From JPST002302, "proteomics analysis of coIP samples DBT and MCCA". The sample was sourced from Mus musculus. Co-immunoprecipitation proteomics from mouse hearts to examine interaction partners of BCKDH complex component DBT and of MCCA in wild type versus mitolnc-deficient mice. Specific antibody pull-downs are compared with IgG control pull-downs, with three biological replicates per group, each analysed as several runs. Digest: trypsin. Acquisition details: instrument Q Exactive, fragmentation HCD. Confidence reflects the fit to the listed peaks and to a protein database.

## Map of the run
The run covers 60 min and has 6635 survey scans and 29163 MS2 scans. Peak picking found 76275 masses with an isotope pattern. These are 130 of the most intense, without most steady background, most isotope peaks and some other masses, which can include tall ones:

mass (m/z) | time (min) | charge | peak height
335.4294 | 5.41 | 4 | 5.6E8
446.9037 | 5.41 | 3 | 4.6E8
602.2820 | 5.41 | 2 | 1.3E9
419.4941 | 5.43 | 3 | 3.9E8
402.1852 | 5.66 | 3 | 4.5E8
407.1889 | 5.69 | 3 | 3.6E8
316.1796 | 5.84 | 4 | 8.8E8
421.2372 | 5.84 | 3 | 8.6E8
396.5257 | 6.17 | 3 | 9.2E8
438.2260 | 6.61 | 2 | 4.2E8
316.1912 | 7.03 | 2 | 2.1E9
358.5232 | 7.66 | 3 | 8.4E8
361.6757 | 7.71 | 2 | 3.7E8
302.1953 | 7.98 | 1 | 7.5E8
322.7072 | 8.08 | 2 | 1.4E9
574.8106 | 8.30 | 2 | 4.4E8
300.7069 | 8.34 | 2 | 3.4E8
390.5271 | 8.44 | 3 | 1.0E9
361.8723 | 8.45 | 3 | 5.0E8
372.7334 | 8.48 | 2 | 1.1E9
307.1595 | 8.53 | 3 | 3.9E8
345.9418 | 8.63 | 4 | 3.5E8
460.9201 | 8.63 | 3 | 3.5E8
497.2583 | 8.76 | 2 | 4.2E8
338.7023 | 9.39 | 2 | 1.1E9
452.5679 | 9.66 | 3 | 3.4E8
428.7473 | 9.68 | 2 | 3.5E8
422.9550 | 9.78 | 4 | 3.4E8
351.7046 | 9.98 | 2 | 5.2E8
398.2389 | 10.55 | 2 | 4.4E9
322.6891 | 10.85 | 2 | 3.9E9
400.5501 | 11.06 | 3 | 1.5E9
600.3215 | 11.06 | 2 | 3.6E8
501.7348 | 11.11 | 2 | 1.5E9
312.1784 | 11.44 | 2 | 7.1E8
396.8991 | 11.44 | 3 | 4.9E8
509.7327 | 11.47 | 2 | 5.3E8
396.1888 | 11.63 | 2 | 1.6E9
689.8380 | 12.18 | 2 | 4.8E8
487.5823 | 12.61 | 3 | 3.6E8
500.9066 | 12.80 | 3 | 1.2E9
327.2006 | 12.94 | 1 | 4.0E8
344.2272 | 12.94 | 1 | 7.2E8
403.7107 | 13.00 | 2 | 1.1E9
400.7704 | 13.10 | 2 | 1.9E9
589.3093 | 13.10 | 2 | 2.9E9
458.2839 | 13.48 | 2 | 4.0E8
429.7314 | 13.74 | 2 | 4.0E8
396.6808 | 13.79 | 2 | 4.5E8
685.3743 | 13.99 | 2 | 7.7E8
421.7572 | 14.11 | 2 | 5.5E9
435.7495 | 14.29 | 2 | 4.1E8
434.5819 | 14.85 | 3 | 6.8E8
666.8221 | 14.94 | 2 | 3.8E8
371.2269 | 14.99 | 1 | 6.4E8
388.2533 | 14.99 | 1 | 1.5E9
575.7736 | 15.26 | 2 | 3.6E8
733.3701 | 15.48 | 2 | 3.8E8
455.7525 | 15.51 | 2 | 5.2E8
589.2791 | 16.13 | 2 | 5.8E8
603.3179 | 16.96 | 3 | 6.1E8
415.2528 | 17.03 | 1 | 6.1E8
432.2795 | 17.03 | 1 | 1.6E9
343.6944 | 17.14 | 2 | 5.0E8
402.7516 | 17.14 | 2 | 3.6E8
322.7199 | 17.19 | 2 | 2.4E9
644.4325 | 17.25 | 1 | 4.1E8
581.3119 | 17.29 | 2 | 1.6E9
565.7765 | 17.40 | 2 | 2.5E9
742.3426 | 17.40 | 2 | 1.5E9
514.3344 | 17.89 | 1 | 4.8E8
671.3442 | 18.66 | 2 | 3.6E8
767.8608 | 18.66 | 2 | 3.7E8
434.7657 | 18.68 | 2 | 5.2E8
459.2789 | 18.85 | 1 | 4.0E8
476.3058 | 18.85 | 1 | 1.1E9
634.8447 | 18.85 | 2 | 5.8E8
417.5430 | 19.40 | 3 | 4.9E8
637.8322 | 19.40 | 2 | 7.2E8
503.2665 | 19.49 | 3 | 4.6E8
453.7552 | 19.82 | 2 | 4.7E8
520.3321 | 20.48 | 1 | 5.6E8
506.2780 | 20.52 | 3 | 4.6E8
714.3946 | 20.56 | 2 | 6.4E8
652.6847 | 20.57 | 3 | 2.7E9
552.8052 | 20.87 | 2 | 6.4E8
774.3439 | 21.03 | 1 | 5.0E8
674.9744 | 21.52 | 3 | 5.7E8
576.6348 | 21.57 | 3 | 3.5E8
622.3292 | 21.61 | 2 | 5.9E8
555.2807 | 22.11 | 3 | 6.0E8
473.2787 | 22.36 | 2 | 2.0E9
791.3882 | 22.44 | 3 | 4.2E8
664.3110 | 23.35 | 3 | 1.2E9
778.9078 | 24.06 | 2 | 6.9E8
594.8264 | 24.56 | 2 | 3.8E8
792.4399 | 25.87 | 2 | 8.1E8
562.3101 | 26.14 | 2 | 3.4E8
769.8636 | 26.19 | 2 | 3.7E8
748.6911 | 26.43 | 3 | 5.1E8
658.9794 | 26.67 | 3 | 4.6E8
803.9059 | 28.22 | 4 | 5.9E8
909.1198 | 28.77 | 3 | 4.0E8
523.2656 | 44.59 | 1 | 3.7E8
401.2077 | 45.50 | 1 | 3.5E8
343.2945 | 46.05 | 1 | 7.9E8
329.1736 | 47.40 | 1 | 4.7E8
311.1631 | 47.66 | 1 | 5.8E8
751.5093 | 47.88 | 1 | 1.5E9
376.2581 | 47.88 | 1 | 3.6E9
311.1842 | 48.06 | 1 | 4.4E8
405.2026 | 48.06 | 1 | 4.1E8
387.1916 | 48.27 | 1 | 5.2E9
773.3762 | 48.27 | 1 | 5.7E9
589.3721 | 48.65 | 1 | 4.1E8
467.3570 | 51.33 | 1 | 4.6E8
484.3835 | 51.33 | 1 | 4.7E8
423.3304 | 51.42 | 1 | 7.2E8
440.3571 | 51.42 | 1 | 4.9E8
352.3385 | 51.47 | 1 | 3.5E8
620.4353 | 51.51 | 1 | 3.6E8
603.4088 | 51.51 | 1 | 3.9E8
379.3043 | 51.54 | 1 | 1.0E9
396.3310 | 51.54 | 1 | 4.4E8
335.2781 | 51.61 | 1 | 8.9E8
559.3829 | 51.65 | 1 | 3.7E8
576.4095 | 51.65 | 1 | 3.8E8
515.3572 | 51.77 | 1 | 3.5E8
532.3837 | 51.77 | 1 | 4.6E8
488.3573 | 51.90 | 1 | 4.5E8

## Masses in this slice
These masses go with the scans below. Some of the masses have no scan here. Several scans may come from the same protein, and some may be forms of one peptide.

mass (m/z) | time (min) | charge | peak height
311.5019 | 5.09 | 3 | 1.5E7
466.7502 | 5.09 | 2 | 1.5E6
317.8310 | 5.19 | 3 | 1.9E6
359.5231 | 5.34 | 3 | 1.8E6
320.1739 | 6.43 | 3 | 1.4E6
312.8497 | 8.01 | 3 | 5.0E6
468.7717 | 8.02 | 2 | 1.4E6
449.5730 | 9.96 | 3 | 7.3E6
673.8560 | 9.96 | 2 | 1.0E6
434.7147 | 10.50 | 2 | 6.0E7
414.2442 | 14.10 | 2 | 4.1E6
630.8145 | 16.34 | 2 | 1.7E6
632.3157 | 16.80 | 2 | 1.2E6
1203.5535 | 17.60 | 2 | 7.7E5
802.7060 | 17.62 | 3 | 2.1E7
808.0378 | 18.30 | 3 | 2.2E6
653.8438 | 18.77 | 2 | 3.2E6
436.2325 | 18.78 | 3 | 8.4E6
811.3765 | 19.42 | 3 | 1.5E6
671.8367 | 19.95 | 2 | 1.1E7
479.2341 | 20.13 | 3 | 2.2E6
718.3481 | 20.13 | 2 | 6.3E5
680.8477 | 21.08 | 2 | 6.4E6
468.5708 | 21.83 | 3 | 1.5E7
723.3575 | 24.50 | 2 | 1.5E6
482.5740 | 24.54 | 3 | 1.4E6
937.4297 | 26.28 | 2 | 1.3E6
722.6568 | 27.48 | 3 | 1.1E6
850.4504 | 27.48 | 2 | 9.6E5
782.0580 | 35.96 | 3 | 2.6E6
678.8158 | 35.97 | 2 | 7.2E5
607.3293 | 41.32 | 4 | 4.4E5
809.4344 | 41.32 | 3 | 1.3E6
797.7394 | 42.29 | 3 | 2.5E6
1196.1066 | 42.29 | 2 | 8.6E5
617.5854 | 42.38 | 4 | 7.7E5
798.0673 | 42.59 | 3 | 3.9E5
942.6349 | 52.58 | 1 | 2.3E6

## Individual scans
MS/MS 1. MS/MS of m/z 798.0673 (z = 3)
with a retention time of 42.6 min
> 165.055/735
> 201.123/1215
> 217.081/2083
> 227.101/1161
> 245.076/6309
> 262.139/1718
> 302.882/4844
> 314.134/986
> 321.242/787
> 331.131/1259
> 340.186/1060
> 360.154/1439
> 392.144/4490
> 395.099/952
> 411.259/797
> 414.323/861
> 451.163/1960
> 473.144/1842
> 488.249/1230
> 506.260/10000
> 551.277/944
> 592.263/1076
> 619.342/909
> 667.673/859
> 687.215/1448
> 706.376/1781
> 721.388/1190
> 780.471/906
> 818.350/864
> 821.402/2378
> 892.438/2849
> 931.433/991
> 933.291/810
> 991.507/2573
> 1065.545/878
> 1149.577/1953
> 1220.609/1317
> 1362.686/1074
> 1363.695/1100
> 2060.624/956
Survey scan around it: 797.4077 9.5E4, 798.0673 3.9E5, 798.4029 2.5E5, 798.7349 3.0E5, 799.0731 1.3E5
Peak labels:
262.139 → y(2)
506.260 → y(4)
619.342 → y(5)
706.376 → y(6)
821.402 → y(7)
892.438 → y(8)
991.507 → y(9)
1149.577 → y(11)
1220.609 → y(12)
1362.686 → y(14)
245.076 → b(2)
392.144 → b(3)
592.263 → b(5)
818.350 → b(7)
931.433 → b(8)
488.249 → y(4)-H2O
217.081 → a(2)
201.123 → int LS
227.101 → int PE
314.134 → int SPE
340.186 → int PEL
360.154 → int PFD
1363.695 → y(14) isotope
Best candidate: N(deam)EFLSPELVAAASAVADSLPFDK, probable, 95%

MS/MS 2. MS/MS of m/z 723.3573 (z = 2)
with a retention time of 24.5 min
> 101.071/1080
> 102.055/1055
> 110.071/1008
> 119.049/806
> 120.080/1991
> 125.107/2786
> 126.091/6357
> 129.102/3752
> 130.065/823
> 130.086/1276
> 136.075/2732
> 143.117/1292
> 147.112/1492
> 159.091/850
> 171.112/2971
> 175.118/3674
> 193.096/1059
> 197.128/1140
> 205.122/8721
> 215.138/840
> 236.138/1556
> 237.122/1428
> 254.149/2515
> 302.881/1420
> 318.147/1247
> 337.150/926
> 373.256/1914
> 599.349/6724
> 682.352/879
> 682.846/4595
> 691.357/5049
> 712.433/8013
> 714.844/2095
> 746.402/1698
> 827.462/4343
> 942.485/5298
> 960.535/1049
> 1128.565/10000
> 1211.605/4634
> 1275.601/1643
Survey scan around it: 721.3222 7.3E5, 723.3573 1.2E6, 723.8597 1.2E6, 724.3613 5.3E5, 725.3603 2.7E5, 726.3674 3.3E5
Peak labels:
175.118 → y(1)
373.256 → y(3)
599.349 → y(5)
712.433 → y(6)
827.462 → y(7)
942.485 → y(8)
1128.565 → y(9)
1275.601 → y(10)
171.112 → b(1)
318.147 → b(2)
1211.605 → y(10)-CH4SO
254.149 → b(2)-CH4SO
143.117 → a(1)
691.357 → precursor-CH4SO 2+
714.844 → precursor-NH3 2+
102.055 → E immonium
159.091 → W immonium
Best candidate: (ac)-KM(ox)WDDLPEVVR, probable, 85% or none of these, unlikely, 15%

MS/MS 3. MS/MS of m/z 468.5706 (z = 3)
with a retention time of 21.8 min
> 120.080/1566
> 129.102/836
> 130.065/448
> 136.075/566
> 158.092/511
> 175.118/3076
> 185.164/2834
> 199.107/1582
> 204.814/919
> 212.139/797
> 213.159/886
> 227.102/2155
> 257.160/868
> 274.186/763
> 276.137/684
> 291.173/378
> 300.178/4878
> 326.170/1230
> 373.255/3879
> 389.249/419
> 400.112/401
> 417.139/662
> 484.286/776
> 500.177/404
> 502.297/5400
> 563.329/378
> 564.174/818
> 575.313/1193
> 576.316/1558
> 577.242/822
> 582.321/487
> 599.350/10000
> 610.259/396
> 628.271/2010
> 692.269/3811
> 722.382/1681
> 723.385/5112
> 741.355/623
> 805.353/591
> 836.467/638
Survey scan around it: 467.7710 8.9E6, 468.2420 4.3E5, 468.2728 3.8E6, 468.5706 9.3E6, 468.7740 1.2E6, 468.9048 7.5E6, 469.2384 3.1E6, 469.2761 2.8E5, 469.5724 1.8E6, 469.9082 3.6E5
Compared with scan 2, the neutral mass is about 42.01 Da lighter. The peaks in common include that scan's y(1), y(3) and y(5). Moved by the same mass: that scan's b(2) to 276.137.
Peak labels:
175.118 → y(1)
274.186 → y(2)
373.255 → y(3)
502.297 → y(4)
599.350 → y(5)
300.178 → y(5) 2+
276.137 → b(2)
577.242 → b(4)
692.269 → b(5)
805.353 → b(6)
158.092 → y(1)-NH3
257.160 → y(2)-NH3
484.286 → y(4)-H2O
582.321 → y(5)-NH3
291.173 → y(5)-H2O 2+
212.139 → b(2)-CH4SO
628.271 → b(5)-CH4SO
741.355 → b(6)-CH4SO
199.107 → int PE-CO
227.102 → int PE
326.170 → int DLP
417.139 → int WDD
564.174 → int M(ox)WDD
Best candidate: KM(ox)WDDLPEVVR, confident, 99%

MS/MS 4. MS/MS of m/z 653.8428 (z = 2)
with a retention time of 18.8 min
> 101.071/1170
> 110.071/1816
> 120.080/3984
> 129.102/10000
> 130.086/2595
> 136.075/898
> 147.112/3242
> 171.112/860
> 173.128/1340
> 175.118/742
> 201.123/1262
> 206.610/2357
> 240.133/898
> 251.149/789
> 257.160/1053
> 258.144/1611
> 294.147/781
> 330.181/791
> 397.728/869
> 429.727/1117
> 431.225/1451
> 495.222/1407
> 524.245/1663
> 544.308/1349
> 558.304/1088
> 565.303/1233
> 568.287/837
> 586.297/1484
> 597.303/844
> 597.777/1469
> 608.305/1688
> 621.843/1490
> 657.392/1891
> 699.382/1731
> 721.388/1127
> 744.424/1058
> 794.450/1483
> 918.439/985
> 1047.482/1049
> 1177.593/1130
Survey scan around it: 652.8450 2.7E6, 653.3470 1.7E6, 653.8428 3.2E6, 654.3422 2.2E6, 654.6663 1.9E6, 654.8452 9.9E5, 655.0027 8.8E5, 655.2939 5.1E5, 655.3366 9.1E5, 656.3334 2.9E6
Peak labels:
147.112 → y(1)
294.147 → y(2)
495.222 → y(4)
608.305 → y(5)
721.388 → y(6)
429.727 → y(7) 2+
597.303 → y(10) 2+
201.123 → b(2)
586.297 → b(5)
699.382 → b(6)
129.102 → y(1)-H2O
130.086 → y(1)-NH3
544.308 → y(5)-CH4SO
657.392 → y(6)-CH4SO
565.303 → y(10)-CH4SO 2+
330.181 → b(3)-H2O
431.225 → b(4)-H2O
568.287 → b(5)-H2O
794.450 → b(7)-H2O
397.728 → b(7)-H2O 2+
173.128 → a(2)
558.304 → a(5)
621.843 → precursor-CH4SO 2+
251.149 → int HI
110.071 → H immonium
120.080 → F immonium
Best candidate: ISFTHIISNM(ox)K, confident, 99%

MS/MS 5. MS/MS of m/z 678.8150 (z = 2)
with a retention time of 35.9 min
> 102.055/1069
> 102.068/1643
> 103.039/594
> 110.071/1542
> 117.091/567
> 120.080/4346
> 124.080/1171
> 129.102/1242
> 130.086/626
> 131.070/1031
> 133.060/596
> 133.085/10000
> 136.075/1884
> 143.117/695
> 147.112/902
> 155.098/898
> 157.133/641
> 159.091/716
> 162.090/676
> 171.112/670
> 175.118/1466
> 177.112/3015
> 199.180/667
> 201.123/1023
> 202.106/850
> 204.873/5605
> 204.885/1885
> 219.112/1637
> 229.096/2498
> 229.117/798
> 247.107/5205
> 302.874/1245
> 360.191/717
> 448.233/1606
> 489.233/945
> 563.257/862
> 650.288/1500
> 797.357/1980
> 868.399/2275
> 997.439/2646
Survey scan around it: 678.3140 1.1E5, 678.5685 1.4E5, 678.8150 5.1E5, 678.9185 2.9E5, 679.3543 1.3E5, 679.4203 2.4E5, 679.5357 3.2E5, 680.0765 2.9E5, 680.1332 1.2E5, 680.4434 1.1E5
Peak labels:
175.118 → y(1)
448.233 → y(3)
563.257 → y(4)
650.288 → y(5)
797.357 → y(6)
868.399 → y(7)
997.439 → y(8)
247.107 → b(2)
360.191 → b(3)
489.233 → b(4)
229.096 → b(2)-H2O
162.090 → a(1)
219.112 → a(2)
143.117 → int GI-CO
171.112 → int GI
102.055 → E immonium
120.080 → F immonium
Best candidate: (ac)-FGIEAFSDC(cam)LR, probable, 85% or none of these, unlikely, 15%

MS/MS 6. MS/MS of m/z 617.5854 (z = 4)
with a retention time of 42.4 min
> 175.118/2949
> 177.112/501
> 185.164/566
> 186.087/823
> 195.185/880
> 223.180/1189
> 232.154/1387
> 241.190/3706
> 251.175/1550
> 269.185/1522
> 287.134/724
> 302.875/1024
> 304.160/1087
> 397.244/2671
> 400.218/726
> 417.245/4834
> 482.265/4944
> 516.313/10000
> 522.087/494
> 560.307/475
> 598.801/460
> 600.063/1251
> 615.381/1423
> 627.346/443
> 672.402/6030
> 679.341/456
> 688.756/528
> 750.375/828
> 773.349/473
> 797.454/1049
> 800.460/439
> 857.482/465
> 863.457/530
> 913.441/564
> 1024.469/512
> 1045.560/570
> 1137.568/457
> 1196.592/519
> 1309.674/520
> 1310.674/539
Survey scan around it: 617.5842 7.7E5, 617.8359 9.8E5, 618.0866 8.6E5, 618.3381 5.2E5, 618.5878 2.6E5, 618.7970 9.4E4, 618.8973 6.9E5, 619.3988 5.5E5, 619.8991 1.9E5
Peak labels:
175.118 → y(1)
304.160 → y(2)
417.245 → y(3)
516.313 → y(4)
615.381 → y(5)
672.402 → y(6)
800.460 → y(7)
857.482 → y(8)
1045.560 → y(10)
269.185 → b(2)
397.244 → b(3)
560.307 → b(4)
1196.592 → b(10)
598.801 → b(10) 2+
1309.674 → b(11)
287.134 → y(2)-NH3
400.218 → y(3)-NH3
251.175 → b(2)-H2O
241.190 → a(2)
186.087 → int GQ
1310.674 → b(11) isotope
Best candidate: (ac)-LLQYADALEHLLSTGQGVVLER, probable, 90%

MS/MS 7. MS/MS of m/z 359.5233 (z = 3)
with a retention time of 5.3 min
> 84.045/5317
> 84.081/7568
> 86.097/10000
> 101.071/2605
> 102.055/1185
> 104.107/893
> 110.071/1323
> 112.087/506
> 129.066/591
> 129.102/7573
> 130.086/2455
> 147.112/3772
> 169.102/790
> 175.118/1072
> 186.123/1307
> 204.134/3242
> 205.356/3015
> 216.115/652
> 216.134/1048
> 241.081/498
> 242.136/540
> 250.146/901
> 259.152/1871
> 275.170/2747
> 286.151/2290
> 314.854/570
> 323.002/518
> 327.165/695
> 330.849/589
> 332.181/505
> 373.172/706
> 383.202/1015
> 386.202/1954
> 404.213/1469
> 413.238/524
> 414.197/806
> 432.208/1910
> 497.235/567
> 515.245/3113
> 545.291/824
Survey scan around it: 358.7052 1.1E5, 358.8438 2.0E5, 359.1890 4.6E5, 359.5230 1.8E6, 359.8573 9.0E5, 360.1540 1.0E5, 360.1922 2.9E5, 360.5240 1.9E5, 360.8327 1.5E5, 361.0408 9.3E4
Peak labels:
147.112 → y(1)
204.134 → y(2)
275.170 → y(3)
404.213 → y(4)
216.134 → b(2)
432.208 → b(4)
545.291 → b(5)
129.102 → y(1)-H2O
130.086 → y(1)-NH3
186.123 → y(2)-H2O
386.202 → y(4)-H2O
515.245 → y(5)-NH3
327.165 → b(3)-H2O
414.197 → b(4)-H2O
129.066 → int AG
84.045 → E-H2O immonium
84.081 → K-NH3 immonium
86.097 → L/I immonium
101.071 → Q immonium
102.055 → E immonium
Best candidate: SKESLQEAGK, confident, 99%

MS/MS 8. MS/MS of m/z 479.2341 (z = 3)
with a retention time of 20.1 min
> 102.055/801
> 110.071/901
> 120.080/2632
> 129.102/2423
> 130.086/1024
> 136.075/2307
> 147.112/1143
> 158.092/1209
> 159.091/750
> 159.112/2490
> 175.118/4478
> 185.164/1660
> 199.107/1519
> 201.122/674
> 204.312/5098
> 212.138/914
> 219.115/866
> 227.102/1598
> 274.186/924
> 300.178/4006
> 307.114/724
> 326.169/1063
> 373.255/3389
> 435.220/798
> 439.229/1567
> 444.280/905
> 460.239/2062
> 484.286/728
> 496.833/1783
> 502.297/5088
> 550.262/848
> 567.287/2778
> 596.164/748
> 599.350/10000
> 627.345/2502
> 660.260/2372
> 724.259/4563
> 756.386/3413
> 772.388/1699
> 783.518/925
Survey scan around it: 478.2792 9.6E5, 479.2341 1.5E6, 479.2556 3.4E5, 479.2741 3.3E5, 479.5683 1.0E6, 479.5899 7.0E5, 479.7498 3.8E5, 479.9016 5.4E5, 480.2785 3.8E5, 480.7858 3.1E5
Against scan 3, the neutral mass is about 31.99 Da heavier. The peaks in common include scan 3's y(1), y(2), y(3), y(4), y(5) and y(5) 2+. Moved by the same mass: that scan's b(5) to 724.259.
Peak labels:
175.118 → y(1)
274.186 → y(2)
373.255 → y(3)
502.297 → y(4)
599.350 → y(5)
300.178 → y(5) 2+
724.259 → b(5)
158.092 → y(1)-NH3
484.286 → y(4)-H2O
212.138 → b(2)-CH4SO
660.260 → b(5)-CH4SO
199.107 → int PE-CO
227.102 → int PE
326.169 → int DLP
596.164 → int M(ox)W(diox)DD
102.055 → E immonium
159.091 → W immonium
Best candidate: KM(ox)W(diox)DDLPEVVR, probable, 85% or none of these, unlikely, 15%

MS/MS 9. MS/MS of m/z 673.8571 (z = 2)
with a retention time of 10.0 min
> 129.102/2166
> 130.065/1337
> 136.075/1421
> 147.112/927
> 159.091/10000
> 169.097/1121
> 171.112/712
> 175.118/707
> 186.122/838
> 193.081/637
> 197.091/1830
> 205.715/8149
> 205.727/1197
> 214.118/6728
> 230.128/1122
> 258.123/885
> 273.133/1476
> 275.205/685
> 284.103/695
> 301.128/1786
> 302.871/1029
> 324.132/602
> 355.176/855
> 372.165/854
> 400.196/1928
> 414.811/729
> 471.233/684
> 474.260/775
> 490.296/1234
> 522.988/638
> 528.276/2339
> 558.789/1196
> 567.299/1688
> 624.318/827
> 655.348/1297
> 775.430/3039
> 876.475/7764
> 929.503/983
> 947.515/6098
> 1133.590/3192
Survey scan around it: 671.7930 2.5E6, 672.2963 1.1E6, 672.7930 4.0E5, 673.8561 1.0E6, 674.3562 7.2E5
Peak labels:
147.112 → y(1)
275.205 → y(2)
490.296 → y(4)
775.430 → y(7)
876.475 → y(8)
947.515 → y(9)
474.260 → y(9) 2+
1133.590 → y(10)
567.299 → y(10) 2+
624.318 → y(11) 2+
214.118 → b(2)
400.196 → b(3)
471.233 → b(4)
129.102 → y(1)-H2O
929.503 → y(9)-H2O
558.789 → y(10)-NH3 2+
197.091 → b(2)-NH3
186.122 → a(2)
230.128 → int WA-CO
258.123 → int WA
273.133 → int NW-CO
301.128 → int NW
372.165 → int NWA
528.276 → int PSSQK
159.091 → W immonium
Best candidate: VNWATTPSSQKK, confident, 99%

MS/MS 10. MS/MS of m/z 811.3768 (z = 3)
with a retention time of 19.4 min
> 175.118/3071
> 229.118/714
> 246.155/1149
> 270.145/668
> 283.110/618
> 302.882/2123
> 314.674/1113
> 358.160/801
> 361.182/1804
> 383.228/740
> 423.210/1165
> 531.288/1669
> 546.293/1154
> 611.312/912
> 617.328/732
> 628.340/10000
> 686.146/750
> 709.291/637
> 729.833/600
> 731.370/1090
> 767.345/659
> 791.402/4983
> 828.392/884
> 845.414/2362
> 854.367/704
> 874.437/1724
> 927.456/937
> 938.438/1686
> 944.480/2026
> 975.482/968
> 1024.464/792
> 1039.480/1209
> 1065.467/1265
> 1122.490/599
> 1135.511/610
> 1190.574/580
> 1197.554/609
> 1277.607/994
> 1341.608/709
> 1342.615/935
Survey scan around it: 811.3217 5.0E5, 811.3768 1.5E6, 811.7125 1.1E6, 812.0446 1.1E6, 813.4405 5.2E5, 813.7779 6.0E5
Peak labels:
175.118 → y(1)
361.182 → y(3)
531.288 → y(5)
628.340 → y(6)
314.674 → y(6) 2+
791.402 → y(7)
938.438 → y(8)
1039.480 → y(9)
1197.554 → y(11)
1341.608 → y(13)
611.312 → y(6)-NH3
874.437 → y(8)-CH4SO
975.482 → y(9)-CH4SO
1190.574 → y(12)-CH4SO
1277.607 → y(13)-CH4SO
229.118 → int DL
1342.615 → y(13) isotope
Best candidate: (ac)-KDLYANNVMSGGTTM(ox)YPGIADR, unlikely, 30% or none of these, likely, 70%

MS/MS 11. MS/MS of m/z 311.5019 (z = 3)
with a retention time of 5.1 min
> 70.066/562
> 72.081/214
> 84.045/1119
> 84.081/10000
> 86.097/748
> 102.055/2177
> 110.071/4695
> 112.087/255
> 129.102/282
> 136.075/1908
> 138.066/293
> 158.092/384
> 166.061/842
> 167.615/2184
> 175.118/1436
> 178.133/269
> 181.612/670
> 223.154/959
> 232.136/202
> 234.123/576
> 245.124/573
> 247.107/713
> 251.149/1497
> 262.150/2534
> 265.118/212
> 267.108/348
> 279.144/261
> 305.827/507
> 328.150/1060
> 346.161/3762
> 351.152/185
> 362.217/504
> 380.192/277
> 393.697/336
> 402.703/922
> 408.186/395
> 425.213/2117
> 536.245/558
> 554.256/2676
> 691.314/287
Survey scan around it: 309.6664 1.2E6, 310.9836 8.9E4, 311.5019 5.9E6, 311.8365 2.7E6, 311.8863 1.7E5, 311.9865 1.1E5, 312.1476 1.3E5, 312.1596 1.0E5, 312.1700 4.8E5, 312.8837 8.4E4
Peak labels:
175.118 → y(1)
262.150 → y(2)
425.213 → y(3)
554.256 → y(4)
691.314 → y(5)
346.161 → y(5) 2+
402.703 → y(6) 2+
158.092 → y(1)-NH3
245.124 → y(2)-NH3
408.186 → y(3)-NH3
536.245 → y(4)-H2O
393.697 → y(6)-H2O 2+
362.217 → b(3)-NH3
181.612 → b(3)-NH3 2+
305.827 → precursor-NH3 3+
223.154 → int LH-CO
251.149 → int LH
267.108 → int HE
380.192 → int LHE
84.045 → E-H2O immonium
84.081 → K-NH3 immonium
86.097 → L/I immonium
102.055 → E immonium
110.071 → H immonium
112.087 → R-NH3 immonium
136.075 → Y immonium
Best candidate: KLHEYSR, confident, 99%

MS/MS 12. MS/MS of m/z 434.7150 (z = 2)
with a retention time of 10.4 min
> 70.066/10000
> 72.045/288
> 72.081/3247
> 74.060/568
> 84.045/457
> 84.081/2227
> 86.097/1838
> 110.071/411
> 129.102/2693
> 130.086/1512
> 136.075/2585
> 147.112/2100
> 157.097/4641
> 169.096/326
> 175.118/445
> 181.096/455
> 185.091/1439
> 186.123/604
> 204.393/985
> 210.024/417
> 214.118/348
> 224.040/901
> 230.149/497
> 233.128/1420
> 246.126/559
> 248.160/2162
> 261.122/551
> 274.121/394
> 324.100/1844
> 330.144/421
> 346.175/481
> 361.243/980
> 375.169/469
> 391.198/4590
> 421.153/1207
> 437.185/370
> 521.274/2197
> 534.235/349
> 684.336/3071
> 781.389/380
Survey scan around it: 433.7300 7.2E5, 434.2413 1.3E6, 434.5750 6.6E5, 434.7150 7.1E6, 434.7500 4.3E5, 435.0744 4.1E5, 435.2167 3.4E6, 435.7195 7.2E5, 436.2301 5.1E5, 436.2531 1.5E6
Peak labels:
147.112 → y(1)
248.160 → y(2)
361.243 → y(3)
521.274 → y(4)
684.336 → y(5)
781.389 → y(6)
391.198 → y(6) 2+
185.091 → b(2)
129.102 → y(1)-H2O
130.086 → y(1)-NH3
230.149 → y(2)-H2O
330.144 → b(3)-H2O
157.097 → a(2)
233.128 → int PY-CO
246.126 → int C(cam)I-CO
261.122 → int PY
274.121 → int C(cam)I
324.100 → int YC(cam)
375.169 → int C(cam)IT
421.153 → int PYC(cam)
437.185 → int YC(cam)I
534.235 → int PYC(cam)I
70.066 → P immonium
74.060 → T immonium
84.081 → K-NH3 immonium
86.097 → L/I immonium
136.075 → Y immonium
Best candidate: SPYC(cam)ITK, confident, 99%

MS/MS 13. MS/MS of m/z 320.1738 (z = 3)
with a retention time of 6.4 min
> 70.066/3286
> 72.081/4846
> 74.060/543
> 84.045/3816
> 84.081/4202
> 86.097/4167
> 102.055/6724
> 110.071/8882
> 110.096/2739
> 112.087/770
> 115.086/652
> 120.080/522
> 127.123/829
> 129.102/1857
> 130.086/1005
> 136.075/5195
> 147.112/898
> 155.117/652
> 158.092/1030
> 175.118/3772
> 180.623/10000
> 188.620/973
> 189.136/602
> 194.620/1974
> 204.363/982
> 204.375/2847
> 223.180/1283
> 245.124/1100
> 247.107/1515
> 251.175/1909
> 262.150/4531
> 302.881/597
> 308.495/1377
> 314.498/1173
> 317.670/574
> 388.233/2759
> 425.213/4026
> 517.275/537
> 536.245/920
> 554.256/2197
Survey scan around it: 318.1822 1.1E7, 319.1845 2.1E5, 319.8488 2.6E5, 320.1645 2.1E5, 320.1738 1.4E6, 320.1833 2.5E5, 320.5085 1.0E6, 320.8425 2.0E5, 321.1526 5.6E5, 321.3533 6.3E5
Compared with scan 11, this peptide measures about 26.02 Da heavier. Shared peaks include scan 11's y(1), y(2), y(3) and y(4).
Peak labels:
175.118 → y(1)
262.150 → y(2)
425.213 → y(3)
554.256 → y(4)
155.117 → b(1)
158.092 → y(1)-NH3
245.124 → y(2)-NH3
536.245 → y(4)-H2O
251.175 → b(2)-NH3
388.233 → b(3)-NH3
194.620 → b(3)-NH3 2+
517.275 → b(4)-NH3
127.123 → a(1)
314.498 → precursor-NH3 3+
84.045 → E-H2O immonium
84.081 → K-NH3 immonium
86.097 → L/I immonium
102.055 → E immonium
110.071 → H immonium
112.087 → R-NH3 immonium
136.075 → Y immonium
Best candidate: (+26)-KLHEYSR, likely, 80% or none of these, unlikely, 20%

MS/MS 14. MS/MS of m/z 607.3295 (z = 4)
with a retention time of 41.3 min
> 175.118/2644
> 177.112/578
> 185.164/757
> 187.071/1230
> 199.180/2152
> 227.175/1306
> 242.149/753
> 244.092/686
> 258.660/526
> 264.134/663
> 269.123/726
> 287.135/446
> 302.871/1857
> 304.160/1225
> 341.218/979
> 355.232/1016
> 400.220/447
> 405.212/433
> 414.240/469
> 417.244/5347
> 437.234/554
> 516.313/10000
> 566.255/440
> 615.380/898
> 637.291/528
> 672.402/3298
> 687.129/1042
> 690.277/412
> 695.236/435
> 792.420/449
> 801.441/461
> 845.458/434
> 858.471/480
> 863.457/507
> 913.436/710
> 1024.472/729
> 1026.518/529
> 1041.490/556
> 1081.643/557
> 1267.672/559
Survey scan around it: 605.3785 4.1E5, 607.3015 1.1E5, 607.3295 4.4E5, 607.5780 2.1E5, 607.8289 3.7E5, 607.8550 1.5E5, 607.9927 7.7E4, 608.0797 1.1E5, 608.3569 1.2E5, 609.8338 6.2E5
Against scan 6, this peptide measures about 41.02 Da lighter. Shared peaks include that scan's y(1), y(2), y(3), y(4), y(5) and y(6).
Peak labels:
175.118 → y(1)
304.160 → y(2)
417.244 → y(3)
516.313 → y(4)
258.660 → y(4) 2+
615.380 → y(5)
672.402 → y(6)
801.441 → y(7)
858.471 → y(8)
227.175 → b(2)
355.232 → b(3)
1267.672 → b(11)
287.135 → y(2)-NH3
400.220 → y(3)-NH3
199.180 → a(2)
187.071 → int AD
242.149 → int LQ
244.092 → int GQ(deam)G
405.212 → int LQY
Best candidate: LLQYADALEHLLSTGQ(deam)GVVLER, probable, 95%

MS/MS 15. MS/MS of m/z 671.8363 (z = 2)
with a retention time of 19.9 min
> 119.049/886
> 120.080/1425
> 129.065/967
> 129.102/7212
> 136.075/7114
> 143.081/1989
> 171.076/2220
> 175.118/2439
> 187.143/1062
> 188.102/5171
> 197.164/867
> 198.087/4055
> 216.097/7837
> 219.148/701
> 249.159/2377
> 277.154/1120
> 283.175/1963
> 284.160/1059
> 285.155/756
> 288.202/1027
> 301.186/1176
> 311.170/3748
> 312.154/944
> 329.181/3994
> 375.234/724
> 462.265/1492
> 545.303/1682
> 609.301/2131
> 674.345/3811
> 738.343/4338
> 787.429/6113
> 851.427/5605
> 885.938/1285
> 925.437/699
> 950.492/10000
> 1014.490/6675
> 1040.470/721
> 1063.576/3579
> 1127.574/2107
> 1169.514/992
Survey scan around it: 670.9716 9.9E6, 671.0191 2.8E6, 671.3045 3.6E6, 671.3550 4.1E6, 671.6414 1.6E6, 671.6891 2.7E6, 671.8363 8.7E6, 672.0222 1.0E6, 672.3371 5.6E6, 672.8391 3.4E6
Peak labels:
175.118 → y(1)
288.202 → y(2)
375.234 → y(3)
462.265 → y(4)
609.301 → y(5)
738.343 → y(6)
851.427 → y(7)
1014.490 → y(8)
1127.574 → y(9)
216.097 → b(2)
329.181 → b(3)
545.303 → y(5)-CH4SO
674.345 → y(6)-CH4SO
787.429 → y(7)-CH4SO
950.492 → y(8)-CH4SO
1063.576 → y(9)-CH4SO
198.087 → b(2)-H2O
311.170 → b(3)-H2O
312.154 → b(3)-NH3
188.102 → a(2)
301.186 → a(3)
249.159 → int LY-CO
277.154 → int LY
136.075 → Y immonium
Best candidate: NTLYLEM(ox)SSLR, confident, 99%

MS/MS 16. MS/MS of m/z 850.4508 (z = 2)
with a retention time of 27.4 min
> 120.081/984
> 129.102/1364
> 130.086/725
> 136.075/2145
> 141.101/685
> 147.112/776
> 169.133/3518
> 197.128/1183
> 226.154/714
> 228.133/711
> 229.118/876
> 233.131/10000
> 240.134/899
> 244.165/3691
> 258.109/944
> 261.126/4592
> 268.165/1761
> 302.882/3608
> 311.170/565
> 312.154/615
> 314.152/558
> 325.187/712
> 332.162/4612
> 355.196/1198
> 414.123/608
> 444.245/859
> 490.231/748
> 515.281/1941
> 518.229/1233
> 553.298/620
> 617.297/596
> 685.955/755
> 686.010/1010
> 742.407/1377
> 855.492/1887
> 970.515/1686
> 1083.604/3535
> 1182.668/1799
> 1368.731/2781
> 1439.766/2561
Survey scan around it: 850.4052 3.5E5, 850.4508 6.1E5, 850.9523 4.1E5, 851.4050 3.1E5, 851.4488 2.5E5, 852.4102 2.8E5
Peak labels:
147.112 → y(1)
244.165 → y(2)
444.245 → y(4)
515.281 → y(5)
742.407 → y(7)
855.492 → y(8)
970.515 → y(9)
1083.604 → y(10)
1182.668 → y(11)
1368.731 → y(13)
1439.766 → y(14)
261.126 → b(2)
332.162 → b(3)
518.229 → b(5)
617.297 → b(6)
129.102 → y(1)-H2O
130.086 → y(1)-NH3
226.154 → y(2)-H2O
355.196 → y(3)-H2O
197.128 → b(2)-CH4SO
268.165 → b(3)-CH4SO
314.152 → b(3)-H2O
325.187 → b(4)-CH4SO
553.298 → b(6)-CH4SO
233.131 → a(2)
490.231 → a(5)
228.133 → int IN
229.118 → int Q(deam)V
258.109 → int AGQ(deam)
Best candidate: M(ox)IAGQ(deam)VLDINLAAEPK, probable, 95%

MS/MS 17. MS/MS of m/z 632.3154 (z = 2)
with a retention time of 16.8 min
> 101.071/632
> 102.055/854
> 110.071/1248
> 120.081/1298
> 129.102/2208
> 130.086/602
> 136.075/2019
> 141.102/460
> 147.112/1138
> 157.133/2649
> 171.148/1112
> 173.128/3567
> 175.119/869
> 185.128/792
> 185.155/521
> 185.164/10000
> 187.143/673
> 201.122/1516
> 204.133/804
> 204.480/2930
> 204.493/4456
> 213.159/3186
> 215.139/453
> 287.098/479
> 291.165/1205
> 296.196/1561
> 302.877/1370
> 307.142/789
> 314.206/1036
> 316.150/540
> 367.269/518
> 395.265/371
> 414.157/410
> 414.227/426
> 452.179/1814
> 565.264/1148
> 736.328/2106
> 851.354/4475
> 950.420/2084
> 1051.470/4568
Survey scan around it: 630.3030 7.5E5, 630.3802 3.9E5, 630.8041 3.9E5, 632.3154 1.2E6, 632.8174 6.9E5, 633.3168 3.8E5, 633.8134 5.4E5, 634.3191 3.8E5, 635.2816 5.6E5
Peak labels:
147.112 → y(1)
204.133 → y(2)
291.165 → y(3)
736.328 → y(7)
851.354 → y(8)
950.420 → y(9)
1051.470 → y(10)
213.159 → b(2)
314.206 → b(3)
129.102 → y(1)-H2O
130.086 → y(1)-NH3
296.196 → b(3)-H2O
395.265 → b(4)-H2O
185.164 → a(2)
173.128 → int TV-CO
187.143 → int IT-CO
201.122 → int TV
215.139 → int IT
316.150 → int TVD
Best candidate: VITVDGN(deam)IC(cam)SGK, possible, 50% or none of these, possible, 50%

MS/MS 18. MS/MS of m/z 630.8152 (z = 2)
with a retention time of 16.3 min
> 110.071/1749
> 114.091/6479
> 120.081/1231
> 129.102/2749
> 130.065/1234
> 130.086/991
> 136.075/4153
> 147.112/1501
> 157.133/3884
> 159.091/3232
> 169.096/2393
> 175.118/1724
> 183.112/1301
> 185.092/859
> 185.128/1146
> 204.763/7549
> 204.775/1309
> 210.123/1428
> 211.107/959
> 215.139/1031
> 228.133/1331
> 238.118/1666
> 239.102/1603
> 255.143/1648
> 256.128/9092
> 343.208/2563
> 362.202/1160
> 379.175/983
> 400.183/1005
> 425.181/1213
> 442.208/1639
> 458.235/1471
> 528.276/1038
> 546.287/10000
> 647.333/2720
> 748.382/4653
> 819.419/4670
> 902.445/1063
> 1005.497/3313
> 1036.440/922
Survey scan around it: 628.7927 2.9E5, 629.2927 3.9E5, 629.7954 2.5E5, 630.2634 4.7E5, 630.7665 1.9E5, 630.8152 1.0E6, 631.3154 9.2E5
Peak labels:
147.112 → y(1)
362.202 → y(3)
546.287 → y(5)
647.333 → y(6)
748.382 → y(7)
819.419 → y(8)
1005.497 → y(9)
256.128 → b(2)
442.208 → b(3)
129.102 → y(1)-H2O
130.086 → y(1)-NH3
528.276 → y(5)-H2O
238.118 → b(2)-H2O
239.102 → b(2)-NH3
425.181 → b(3)-NH3
114.091 → a(1)
228.133 → a(2)
185.092 → int PS
400.183 → int PSSQ
159.091 → W immonium
Best candidate: (ac)-VNWATTPSSQK, possible, 55% or none of these, possible, 45%

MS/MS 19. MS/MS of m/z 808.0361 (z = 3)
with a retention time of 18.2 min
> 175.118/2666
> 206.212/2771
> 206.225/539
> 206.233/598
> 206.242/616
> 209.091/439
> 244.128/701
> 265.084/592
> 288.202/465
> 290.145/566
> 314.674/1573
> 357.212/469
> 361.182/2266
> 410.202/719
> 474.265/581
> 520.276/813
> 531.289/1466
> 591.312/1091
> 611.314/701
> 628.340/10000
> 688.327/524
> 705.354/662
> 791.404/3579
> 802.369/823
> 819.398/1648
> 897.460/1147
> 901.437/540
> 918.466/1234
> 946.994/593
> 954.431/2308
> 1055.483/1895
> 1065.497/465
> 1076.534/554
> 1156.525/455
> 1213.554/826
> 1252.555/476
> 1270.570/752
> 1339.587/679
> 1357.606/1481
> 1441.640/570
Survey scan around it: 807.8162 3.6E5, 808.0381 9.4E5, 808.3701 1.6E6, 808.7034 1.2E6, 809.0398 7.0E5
Peak labels:
175.118 → y(1)
290.145 → y(2)
361.182 → y(3)
474.265 → y(4)
531.289 → y(5)
628.340 → y(6)
314.674 → y(6) 2+
791.404 → y(7)
954.431 → y(8)
1055.483 → y(9)
1156.525 → y(10)
1213.554 → y(11)
1270.570 → y(12)
1357.606 → y(13)
244.128 → b(2)
357.212 → b(3)
520.276 → b(4)
591.312 → b(5)
705.354 → b(6)
819.398 → b(7)
410.202 → b(7) 2+
918.466 → b(8)
1065.497 → b(9)
611.314 → y(6)-NH3
1252.555 → y(12)-H2O
1339.587 → y(13)-H2O
688.327 → b(6)-NH3
901.437 → b(8)-NH3
265.084 → int TM(diox)
Best candidate: KDLYANNVM(ox)SGGTTM(diox)YPGIADR, probable, 90%

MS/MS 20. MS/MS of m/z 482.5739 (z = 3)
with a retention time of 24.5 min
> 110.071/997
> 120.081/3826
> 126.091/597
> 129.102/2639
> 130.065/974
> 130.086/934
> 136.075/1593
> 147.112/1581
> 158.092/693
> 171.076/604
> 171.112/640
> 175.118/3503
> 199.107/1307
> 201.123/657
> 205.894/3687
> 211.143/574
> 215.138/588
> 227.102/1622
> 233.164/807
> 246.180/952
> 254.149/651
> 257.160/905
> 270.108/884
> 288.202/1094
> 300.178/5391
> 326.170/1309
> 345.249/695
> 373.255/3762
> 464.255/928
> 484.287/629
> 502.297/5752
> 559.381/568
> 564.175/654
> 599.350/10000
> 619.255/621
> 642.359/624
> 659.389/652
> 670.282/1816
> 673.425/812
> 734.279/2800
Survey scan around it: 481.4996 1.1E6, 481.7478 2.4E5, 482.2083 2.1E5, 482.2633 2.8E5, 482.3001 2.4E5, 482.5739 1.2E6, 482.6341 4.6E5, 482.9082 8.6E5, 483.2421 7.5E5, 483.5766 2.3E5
The same neutral mass as scan 2, in a different charge state and at about the same time. The peaks in common include that scan's b(1), y(1), y(3) and y(5).
Peak labels:
175.118 → y(1)
373.255 → y(3)
502.297 → y(4)
599.350 → y(5)
300.178 → y(5) 2+
171.112 → b(1)
619.255 → b(4)
734.279 → b(5)
158.092 → y(1)-NH3
257.160 → y(2)-NH3
484.287 → y(4)-H2O
254.149 → b(2)-CH4SO
670.282 → b(5)-CH4SO
199.107 → int PE-CO
211.143 → int LP
227.102 → int PE
326.170 → int DLP
564.175 → int M(ox)WDD
Best candidate: (ac)-KM(ox)WDDLPEVVR, likely, 65% or (ac)-KMW(ox)DDLPEVVR, unlikely, 15% or none of these, unlikely, 20%
The fragments leave the site open.

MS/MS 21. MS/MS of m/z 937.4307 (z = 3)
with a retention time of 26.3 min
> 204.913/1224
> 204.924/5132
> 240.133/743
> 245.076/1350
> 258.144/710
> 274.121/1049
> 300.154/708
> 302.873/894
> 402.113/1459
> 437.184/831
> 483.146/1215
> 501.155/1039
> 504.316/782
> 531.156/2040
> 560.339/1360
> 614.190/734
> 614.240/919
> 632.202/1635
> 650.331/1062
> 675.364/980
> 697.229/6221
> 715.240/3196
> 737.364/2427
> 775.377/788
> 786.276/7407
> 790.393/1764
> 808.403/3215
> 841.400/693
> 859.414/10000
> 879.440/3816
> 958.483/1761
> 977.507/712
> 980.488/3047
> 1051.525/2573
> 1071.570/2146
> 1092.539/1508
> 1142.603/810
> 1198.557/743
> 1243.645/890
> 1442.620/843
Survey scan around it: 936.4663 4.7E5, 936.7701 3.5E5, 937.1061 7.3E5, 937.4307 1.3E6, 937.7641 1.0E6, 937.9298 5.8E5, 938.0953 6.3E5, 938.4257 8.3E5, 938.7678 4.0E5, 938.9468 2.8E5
Peak labels: nothing assigned
Best candidate: no reliable match
Seems to contain ions of: EKLC(cam)YVALDFENEM(ox)ATAASSSSLEK (3+, m/z 937.10): b(2) 258.144, y(6) 650.331, y(7) 737.364, y(8) 808.403, y(9) 879.440, b(8) 977.507, y(10) 980.488, y(11) 1051.525, b(9) 1092.539, y(12) 1198.557

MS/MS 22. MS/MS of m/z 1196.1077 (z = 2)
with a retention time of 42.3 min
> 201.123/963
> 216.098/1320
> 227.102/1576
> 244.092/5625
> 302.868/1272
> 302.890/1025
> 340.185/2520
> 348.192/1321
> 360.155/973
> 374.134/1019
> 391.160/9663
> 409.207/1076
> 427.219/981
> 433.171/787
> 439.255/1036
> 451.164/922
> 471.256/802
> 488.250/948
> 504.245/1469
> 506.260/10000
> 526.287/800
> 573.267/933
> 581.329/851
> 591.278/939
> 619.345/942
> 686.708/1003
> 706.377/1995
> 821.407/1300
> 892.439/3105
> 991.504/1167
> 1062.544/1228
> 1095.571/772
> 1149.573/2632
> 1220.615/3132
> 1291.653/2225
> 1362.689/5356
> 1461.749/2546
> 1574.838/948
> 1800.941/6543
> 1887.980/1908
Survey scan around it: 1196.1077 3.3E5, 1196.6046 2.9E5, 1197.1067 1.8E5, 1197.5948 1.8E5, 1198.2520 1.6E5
Compared with scan 1, the neutral mass is about 0.98 Da lighter. Recurring here: scan 1's y(5), y(6), y(7), y(8), y(9), y(11), y(12) and y(14). Moved by the same mass: scan 1's b(2) to 244.092, b(3) to 391.160, b(5) to 591.278.
Peak labels:
409.207 → y(3)
506.260 → y(4)
619.345 → y(5)
706.377 → y(6)
821.407 → y(7)
892.439 → y(8)
991.504 → y(9)
1062.544 → y(10)
1149.573 → y(11)
1220.615 → y(12)
1291.653 → y(13)
1362.689 → y(14)
1461.749 → y(15)
1574.838 → y(16)
1800.941 → y(18)
1887.980 → y(19)
244.092 → b(2)
391.160 → b(3)
504.245 → b(4)
591.278 → b(5)
488.250 → y(4)-H2O
374.134 → b(3)-NH3
573.267 → b(5)-H2O
216.098 → a(2)
201.123 → int LS
227.102 → int PE
340.185 → int PEL
348.192 → int FLS
360.155 → int PFD
427.219 → int LSPE
439.255 → int PELV
581.329 → int PELVAA
Best candidate: NEFLSPELVAAASAVADSLPFDK, confident, 99%

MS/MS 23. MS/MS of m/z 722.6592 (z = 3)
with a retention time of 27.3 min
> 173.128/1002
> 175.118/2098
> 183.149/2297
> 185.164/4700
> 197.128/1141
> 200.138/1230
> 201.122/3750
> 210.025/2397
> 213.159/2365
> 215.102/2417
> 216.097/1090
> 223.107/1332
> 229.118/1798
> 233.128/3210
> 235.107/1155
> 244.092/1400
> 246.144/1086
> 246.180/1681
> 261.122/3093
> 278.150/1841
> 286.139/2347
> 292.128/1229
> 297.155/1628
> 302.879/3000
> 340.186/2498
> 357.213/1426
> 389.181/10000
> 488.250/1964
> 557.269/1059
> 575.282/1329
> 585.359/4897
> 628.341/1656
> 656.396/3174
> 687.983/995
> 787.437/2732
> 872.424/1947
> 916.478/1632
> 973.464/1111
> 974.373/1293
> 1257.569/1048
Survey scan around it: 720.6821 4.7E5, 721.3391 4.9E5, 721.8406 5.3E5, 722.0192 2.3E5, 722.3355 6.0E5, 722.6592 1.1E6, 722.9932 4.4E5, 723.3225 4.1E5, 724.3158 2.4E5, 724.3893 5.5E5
Peak labels: nothing assigned
Best candidate: no reliable match

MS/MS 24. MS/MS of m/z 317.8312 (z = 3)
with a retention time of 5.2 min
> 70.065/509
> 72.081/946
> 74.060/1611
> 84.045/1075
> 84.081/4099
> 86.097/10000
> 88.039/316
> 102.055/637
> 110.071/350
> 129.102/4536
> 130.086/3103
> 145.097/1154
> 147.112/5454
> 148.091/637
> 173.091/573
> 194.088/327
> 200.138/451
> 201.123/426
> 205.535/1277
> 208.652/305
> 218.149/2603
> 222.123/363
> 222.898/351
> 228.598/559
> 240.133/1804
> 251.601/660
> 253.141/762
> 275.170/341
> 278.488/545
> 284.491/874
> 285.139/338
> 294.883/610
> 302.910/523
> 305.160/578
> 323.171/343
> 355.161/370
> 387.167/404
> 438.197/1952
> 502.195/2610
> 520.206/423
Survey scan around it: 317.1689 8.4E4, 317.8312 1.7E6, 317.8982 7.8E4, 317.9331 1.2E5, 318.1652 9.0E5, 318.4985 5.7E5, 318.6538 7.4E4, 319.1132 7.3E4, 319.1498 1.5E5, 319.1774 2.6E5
Peak labels:
147.112 → y(1)
74.060 → y(1) 2+
218.149 → y(2)
520.206 → b(4)
129.102 → y(1)-H2O
130.086 → y(1)-NH3
200.138 → y(2)-H2O
201.123 → y(2)-NH3
240.133 → b(2)-H2O
387.167 → b(3)-H2O
194.088 → b(3)-H2O 2+
502.195 → b(4)-H2O
251.601 → b(4)-H2O 2+
102.055 → a(1)
145.097 → int TA-CO
173.091 → int TA
84.045 → E-H2O immonium
84.081 → K-NH3 immonium
86.097 → L/I immonium
88.039 → D immonium
Best candidate: EKM(ox)DLTAK, probable, 90%

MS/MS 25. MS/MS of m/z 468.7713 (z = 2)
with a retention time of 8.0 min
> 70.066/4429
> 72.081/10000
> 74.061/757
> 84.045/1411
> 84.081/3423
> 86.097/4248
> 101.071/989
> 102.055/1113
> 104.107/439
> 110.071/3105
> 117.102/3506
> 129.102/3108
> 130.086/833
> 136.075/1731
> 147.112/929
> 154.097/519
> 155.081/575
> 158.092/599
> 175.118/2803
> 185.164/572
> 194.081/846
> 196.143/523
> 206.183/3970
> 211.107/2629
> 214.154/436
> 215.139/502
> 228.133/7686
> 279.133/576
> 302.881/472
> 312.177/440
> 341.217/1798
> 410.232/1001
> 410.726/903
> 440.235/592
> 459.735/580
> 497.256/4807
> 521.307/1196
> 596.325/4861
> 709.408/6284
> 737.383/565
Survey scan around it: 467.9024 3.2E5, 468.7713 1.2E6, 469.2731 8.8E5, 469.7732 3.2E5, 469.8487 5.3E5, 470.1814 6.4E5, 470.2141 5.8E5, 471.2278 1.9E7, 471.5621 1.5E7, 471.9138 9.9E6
Peak labels:
175.118 → y(1)
312.177 → y(2)
440.235 → y(4)
497.256 → y(5)
596.325 → y(6)
709.408 → y(7)
228.133 → b(2)
341.217 → b(3)
158.092 → y(1)-NH3
410.726 → y(8)-NH3 2+
211.107 → b(2)-NH3
72.081 → V immonium
84.045 → Q-NH3 immonium
86.097 → L/I immonium
101.071 → Q immonium
110.071 → H immonium
Best candidate: VQLVGGAHR, confident, 99%

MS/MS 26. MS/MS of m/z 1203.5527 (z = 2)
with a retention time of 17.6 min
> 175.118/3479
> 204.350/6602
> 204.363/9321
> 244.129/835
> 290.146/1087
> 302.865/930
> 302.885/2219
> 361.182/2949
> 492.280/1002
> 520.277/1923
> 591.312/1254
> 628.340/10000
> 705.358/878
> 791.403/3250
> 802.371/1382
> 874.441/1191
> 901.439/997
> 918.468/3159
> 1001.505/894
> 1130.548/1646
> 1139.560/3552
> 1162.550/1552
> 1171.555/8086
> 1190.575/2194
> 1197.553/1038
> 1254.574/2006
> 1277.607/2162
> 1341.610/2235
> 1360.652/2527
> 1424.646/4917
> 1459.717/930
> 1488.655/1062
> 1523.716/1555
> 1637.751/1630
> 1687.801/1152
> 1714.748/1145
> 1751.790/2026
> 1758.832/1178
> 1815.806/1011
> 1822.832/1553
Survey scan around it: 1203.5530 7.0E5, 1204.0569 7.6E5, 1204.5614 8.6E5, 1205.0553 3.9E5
Against scan 19, this peptide measures about 16.00 Da lighter. Recurring here: that scan's b(5), b(6), b(8), y(1), y(2), y(3), y(6) and y(7). Shifted by that mass: scan 19's y(11) to 1197.553, y(12) to 1254.574, y(13) to 1341.610.
Peak labels:
175.118 → y(1)
290.146 → y(2)
361.182 → y(3)
628.340 → y(6)
791.403 → y(7)
1197.553 → y(11)
1254.574 → y(12)
1341.610 → y(13)
1488.655 → y(14)
1815.806 → y(17)
244.129 → b(2)
520.277 → b(4)
591.312 → b(5)
705.358 → b(6)
918.468 → b(8)
874.441 → y(8)-CH4SO
1190.575 → y(12)-CH4SO
1277.607 → y(13)-CH4SO
1424.646 → y(14)-CH4SO
1523.716 → y(15)-CH4SO
1637.751 → y(16)-CH4SO
1751.790 → y(17)-CH4SO
1822.832 → y(18)-CH4SO
802.371 → b(7)-NH3
901.439 → b(8)-NH3
1001.505 → b(9)-CH4SO
492.280 → a(4)
1171.555 → precursor-CH4SO 2+
Best candidate: KDLYANNVM(ox)SGGTTM(ox)YPGIADR, confident, 99%

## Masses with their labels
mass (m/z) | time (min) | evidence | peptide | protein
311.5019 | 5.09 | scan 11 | KLHEYSR | Ndufa10
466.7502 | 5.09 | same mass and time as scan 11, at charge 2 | KLHEYSR | Ndufa10
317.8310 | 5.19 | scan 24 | EKM(ox)DLTAK | Mdh1
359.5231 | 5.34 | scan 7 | SKESLQEAGK | Slc16a1
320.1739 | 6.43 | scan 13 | (+26)-KLHEYSR (uncertain) | Ndufa10, if the peptide is right
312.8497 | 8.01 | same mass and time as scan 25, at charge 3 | VQLVGGAHR | Cd5l
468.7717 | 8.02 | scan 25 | VQLVGGAHR | Cd5l
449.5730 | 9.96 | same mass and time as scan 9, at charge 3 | VNWATTPSSQKK | Tial1 (or a close relative)
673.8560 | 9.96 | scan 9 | VNWATTPSSQKK | Tial1 (or a close relative)
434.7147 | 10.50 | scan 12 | SPYC(cam)ITK | Bdh1
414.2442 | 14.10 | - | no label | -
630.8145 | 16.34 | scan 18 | (ac)-VNWATTPSSQK (uncertain) | Tial1 (or a close relative), if the peptide is right
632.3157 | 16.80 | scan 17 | VITVDGN(deam)IC(cam)SGK (only a guess) | Ndufa10, if the peptide is right
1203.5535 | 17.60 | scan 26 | KDLYANNVM(ox)SGGTTM(ox)YPGIADR | Acta1
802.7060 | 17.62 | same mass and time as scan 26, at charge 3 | KDLYANNVM(ox)SGGTTM(ox)YPGIADR | Acta1
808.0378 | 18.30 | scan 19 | KDLYANNVM(ox)SGGTTM(diox)YPGIADR | Acta1
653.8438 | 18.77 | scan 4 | ISFTHIISNM(ox)K | Mrps31
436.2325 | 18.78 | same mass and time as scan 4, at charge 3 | ISFTHIISNM(ox)K | Mrps31
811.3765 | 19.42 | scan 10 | (ac)-KDLYANNVMSGGTTM(ox)YPGIADR (only a guess) | Acta1, if the peptide is right
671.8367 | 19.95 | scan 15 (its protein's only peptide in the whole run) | NTLYLEM(ox)SSLR | IgA heavy chain variable region (K7TDT7) (rests on one peptide)
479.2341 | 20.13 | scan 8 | KM(ox)W(diox)DDLPEVVR | Bdh1
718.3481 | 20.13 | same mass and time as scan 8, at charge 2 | KM(ox)W(diox)DDLPEVVR | Bdh1
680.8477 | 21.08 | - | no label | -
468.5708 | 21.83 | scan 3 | KM(ox)WDDLPEVVR | Bdh1
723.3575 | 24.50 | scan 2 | (ac)-KM(ox)WDDLPEVVR | Bdh1
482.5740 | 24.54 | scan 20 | (ac)-KM(ox)WDDLPEVVR (site uncertain) | Bdh1
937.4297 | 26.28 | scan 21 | no label | -
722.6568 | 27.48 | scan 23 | no label | -
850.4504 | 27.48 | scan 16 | M(ox)IAGQ(deam)VLDINLAAEPK | Hnrnpc
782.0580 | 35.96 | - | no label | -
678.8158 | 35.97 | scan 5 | (ac)-FGIEAFSDC(cam)LR | Bdh1
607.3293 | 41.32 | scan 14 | LLQYADALEHLLSTGQ(deam)GVVLER | Ndufa10
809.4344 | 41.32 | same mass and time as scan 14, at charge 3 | LLQYADALEHLLSTGQ(deam)GVVLER | Ndufa10
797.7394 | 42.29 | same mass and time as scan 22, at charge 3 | NEFLSPELVAAASAVADSLPFDK | Mrps31
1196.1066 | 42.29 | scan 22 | NEFLSPELVAAASAVADSLPFDK | Mrps31
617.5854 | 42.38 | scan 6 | (ac)-LLQYADALEHLLSTGQGVVLER | Ndufa10
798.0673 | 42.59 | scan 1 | N(deam)EFLSPELVAAASAVADSLPFDK | Mrps31
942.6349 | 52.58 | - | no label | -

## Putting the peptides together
- Scans 1, 4 and 22: 2 peptides of Small ribosomal subunit protein mS31 (Mrps31, Q61733). These scans cover residues 137-159 and 188-198 of its 384 residues.
- Scans 2, 3, 5, 8, 12 and 20: 3 peptides of D-beta-hydroxybutyrate dehydrogenase, mitochondrial (Bdh1, Q80XN0). These scans cover residues 206-223 and 259-269 of its 343 residues.
- Scans 6, 11 and 14: 2 peptides of NADH dehydrogenase [ubiquinone] 1 alpha subcomplex subunit 10, mitochondrial (Ndufa10, Q99LC3). These scans cover residues 52-58 and 140-161 of its 355 residues. Scans 13 and 17 may belong here too.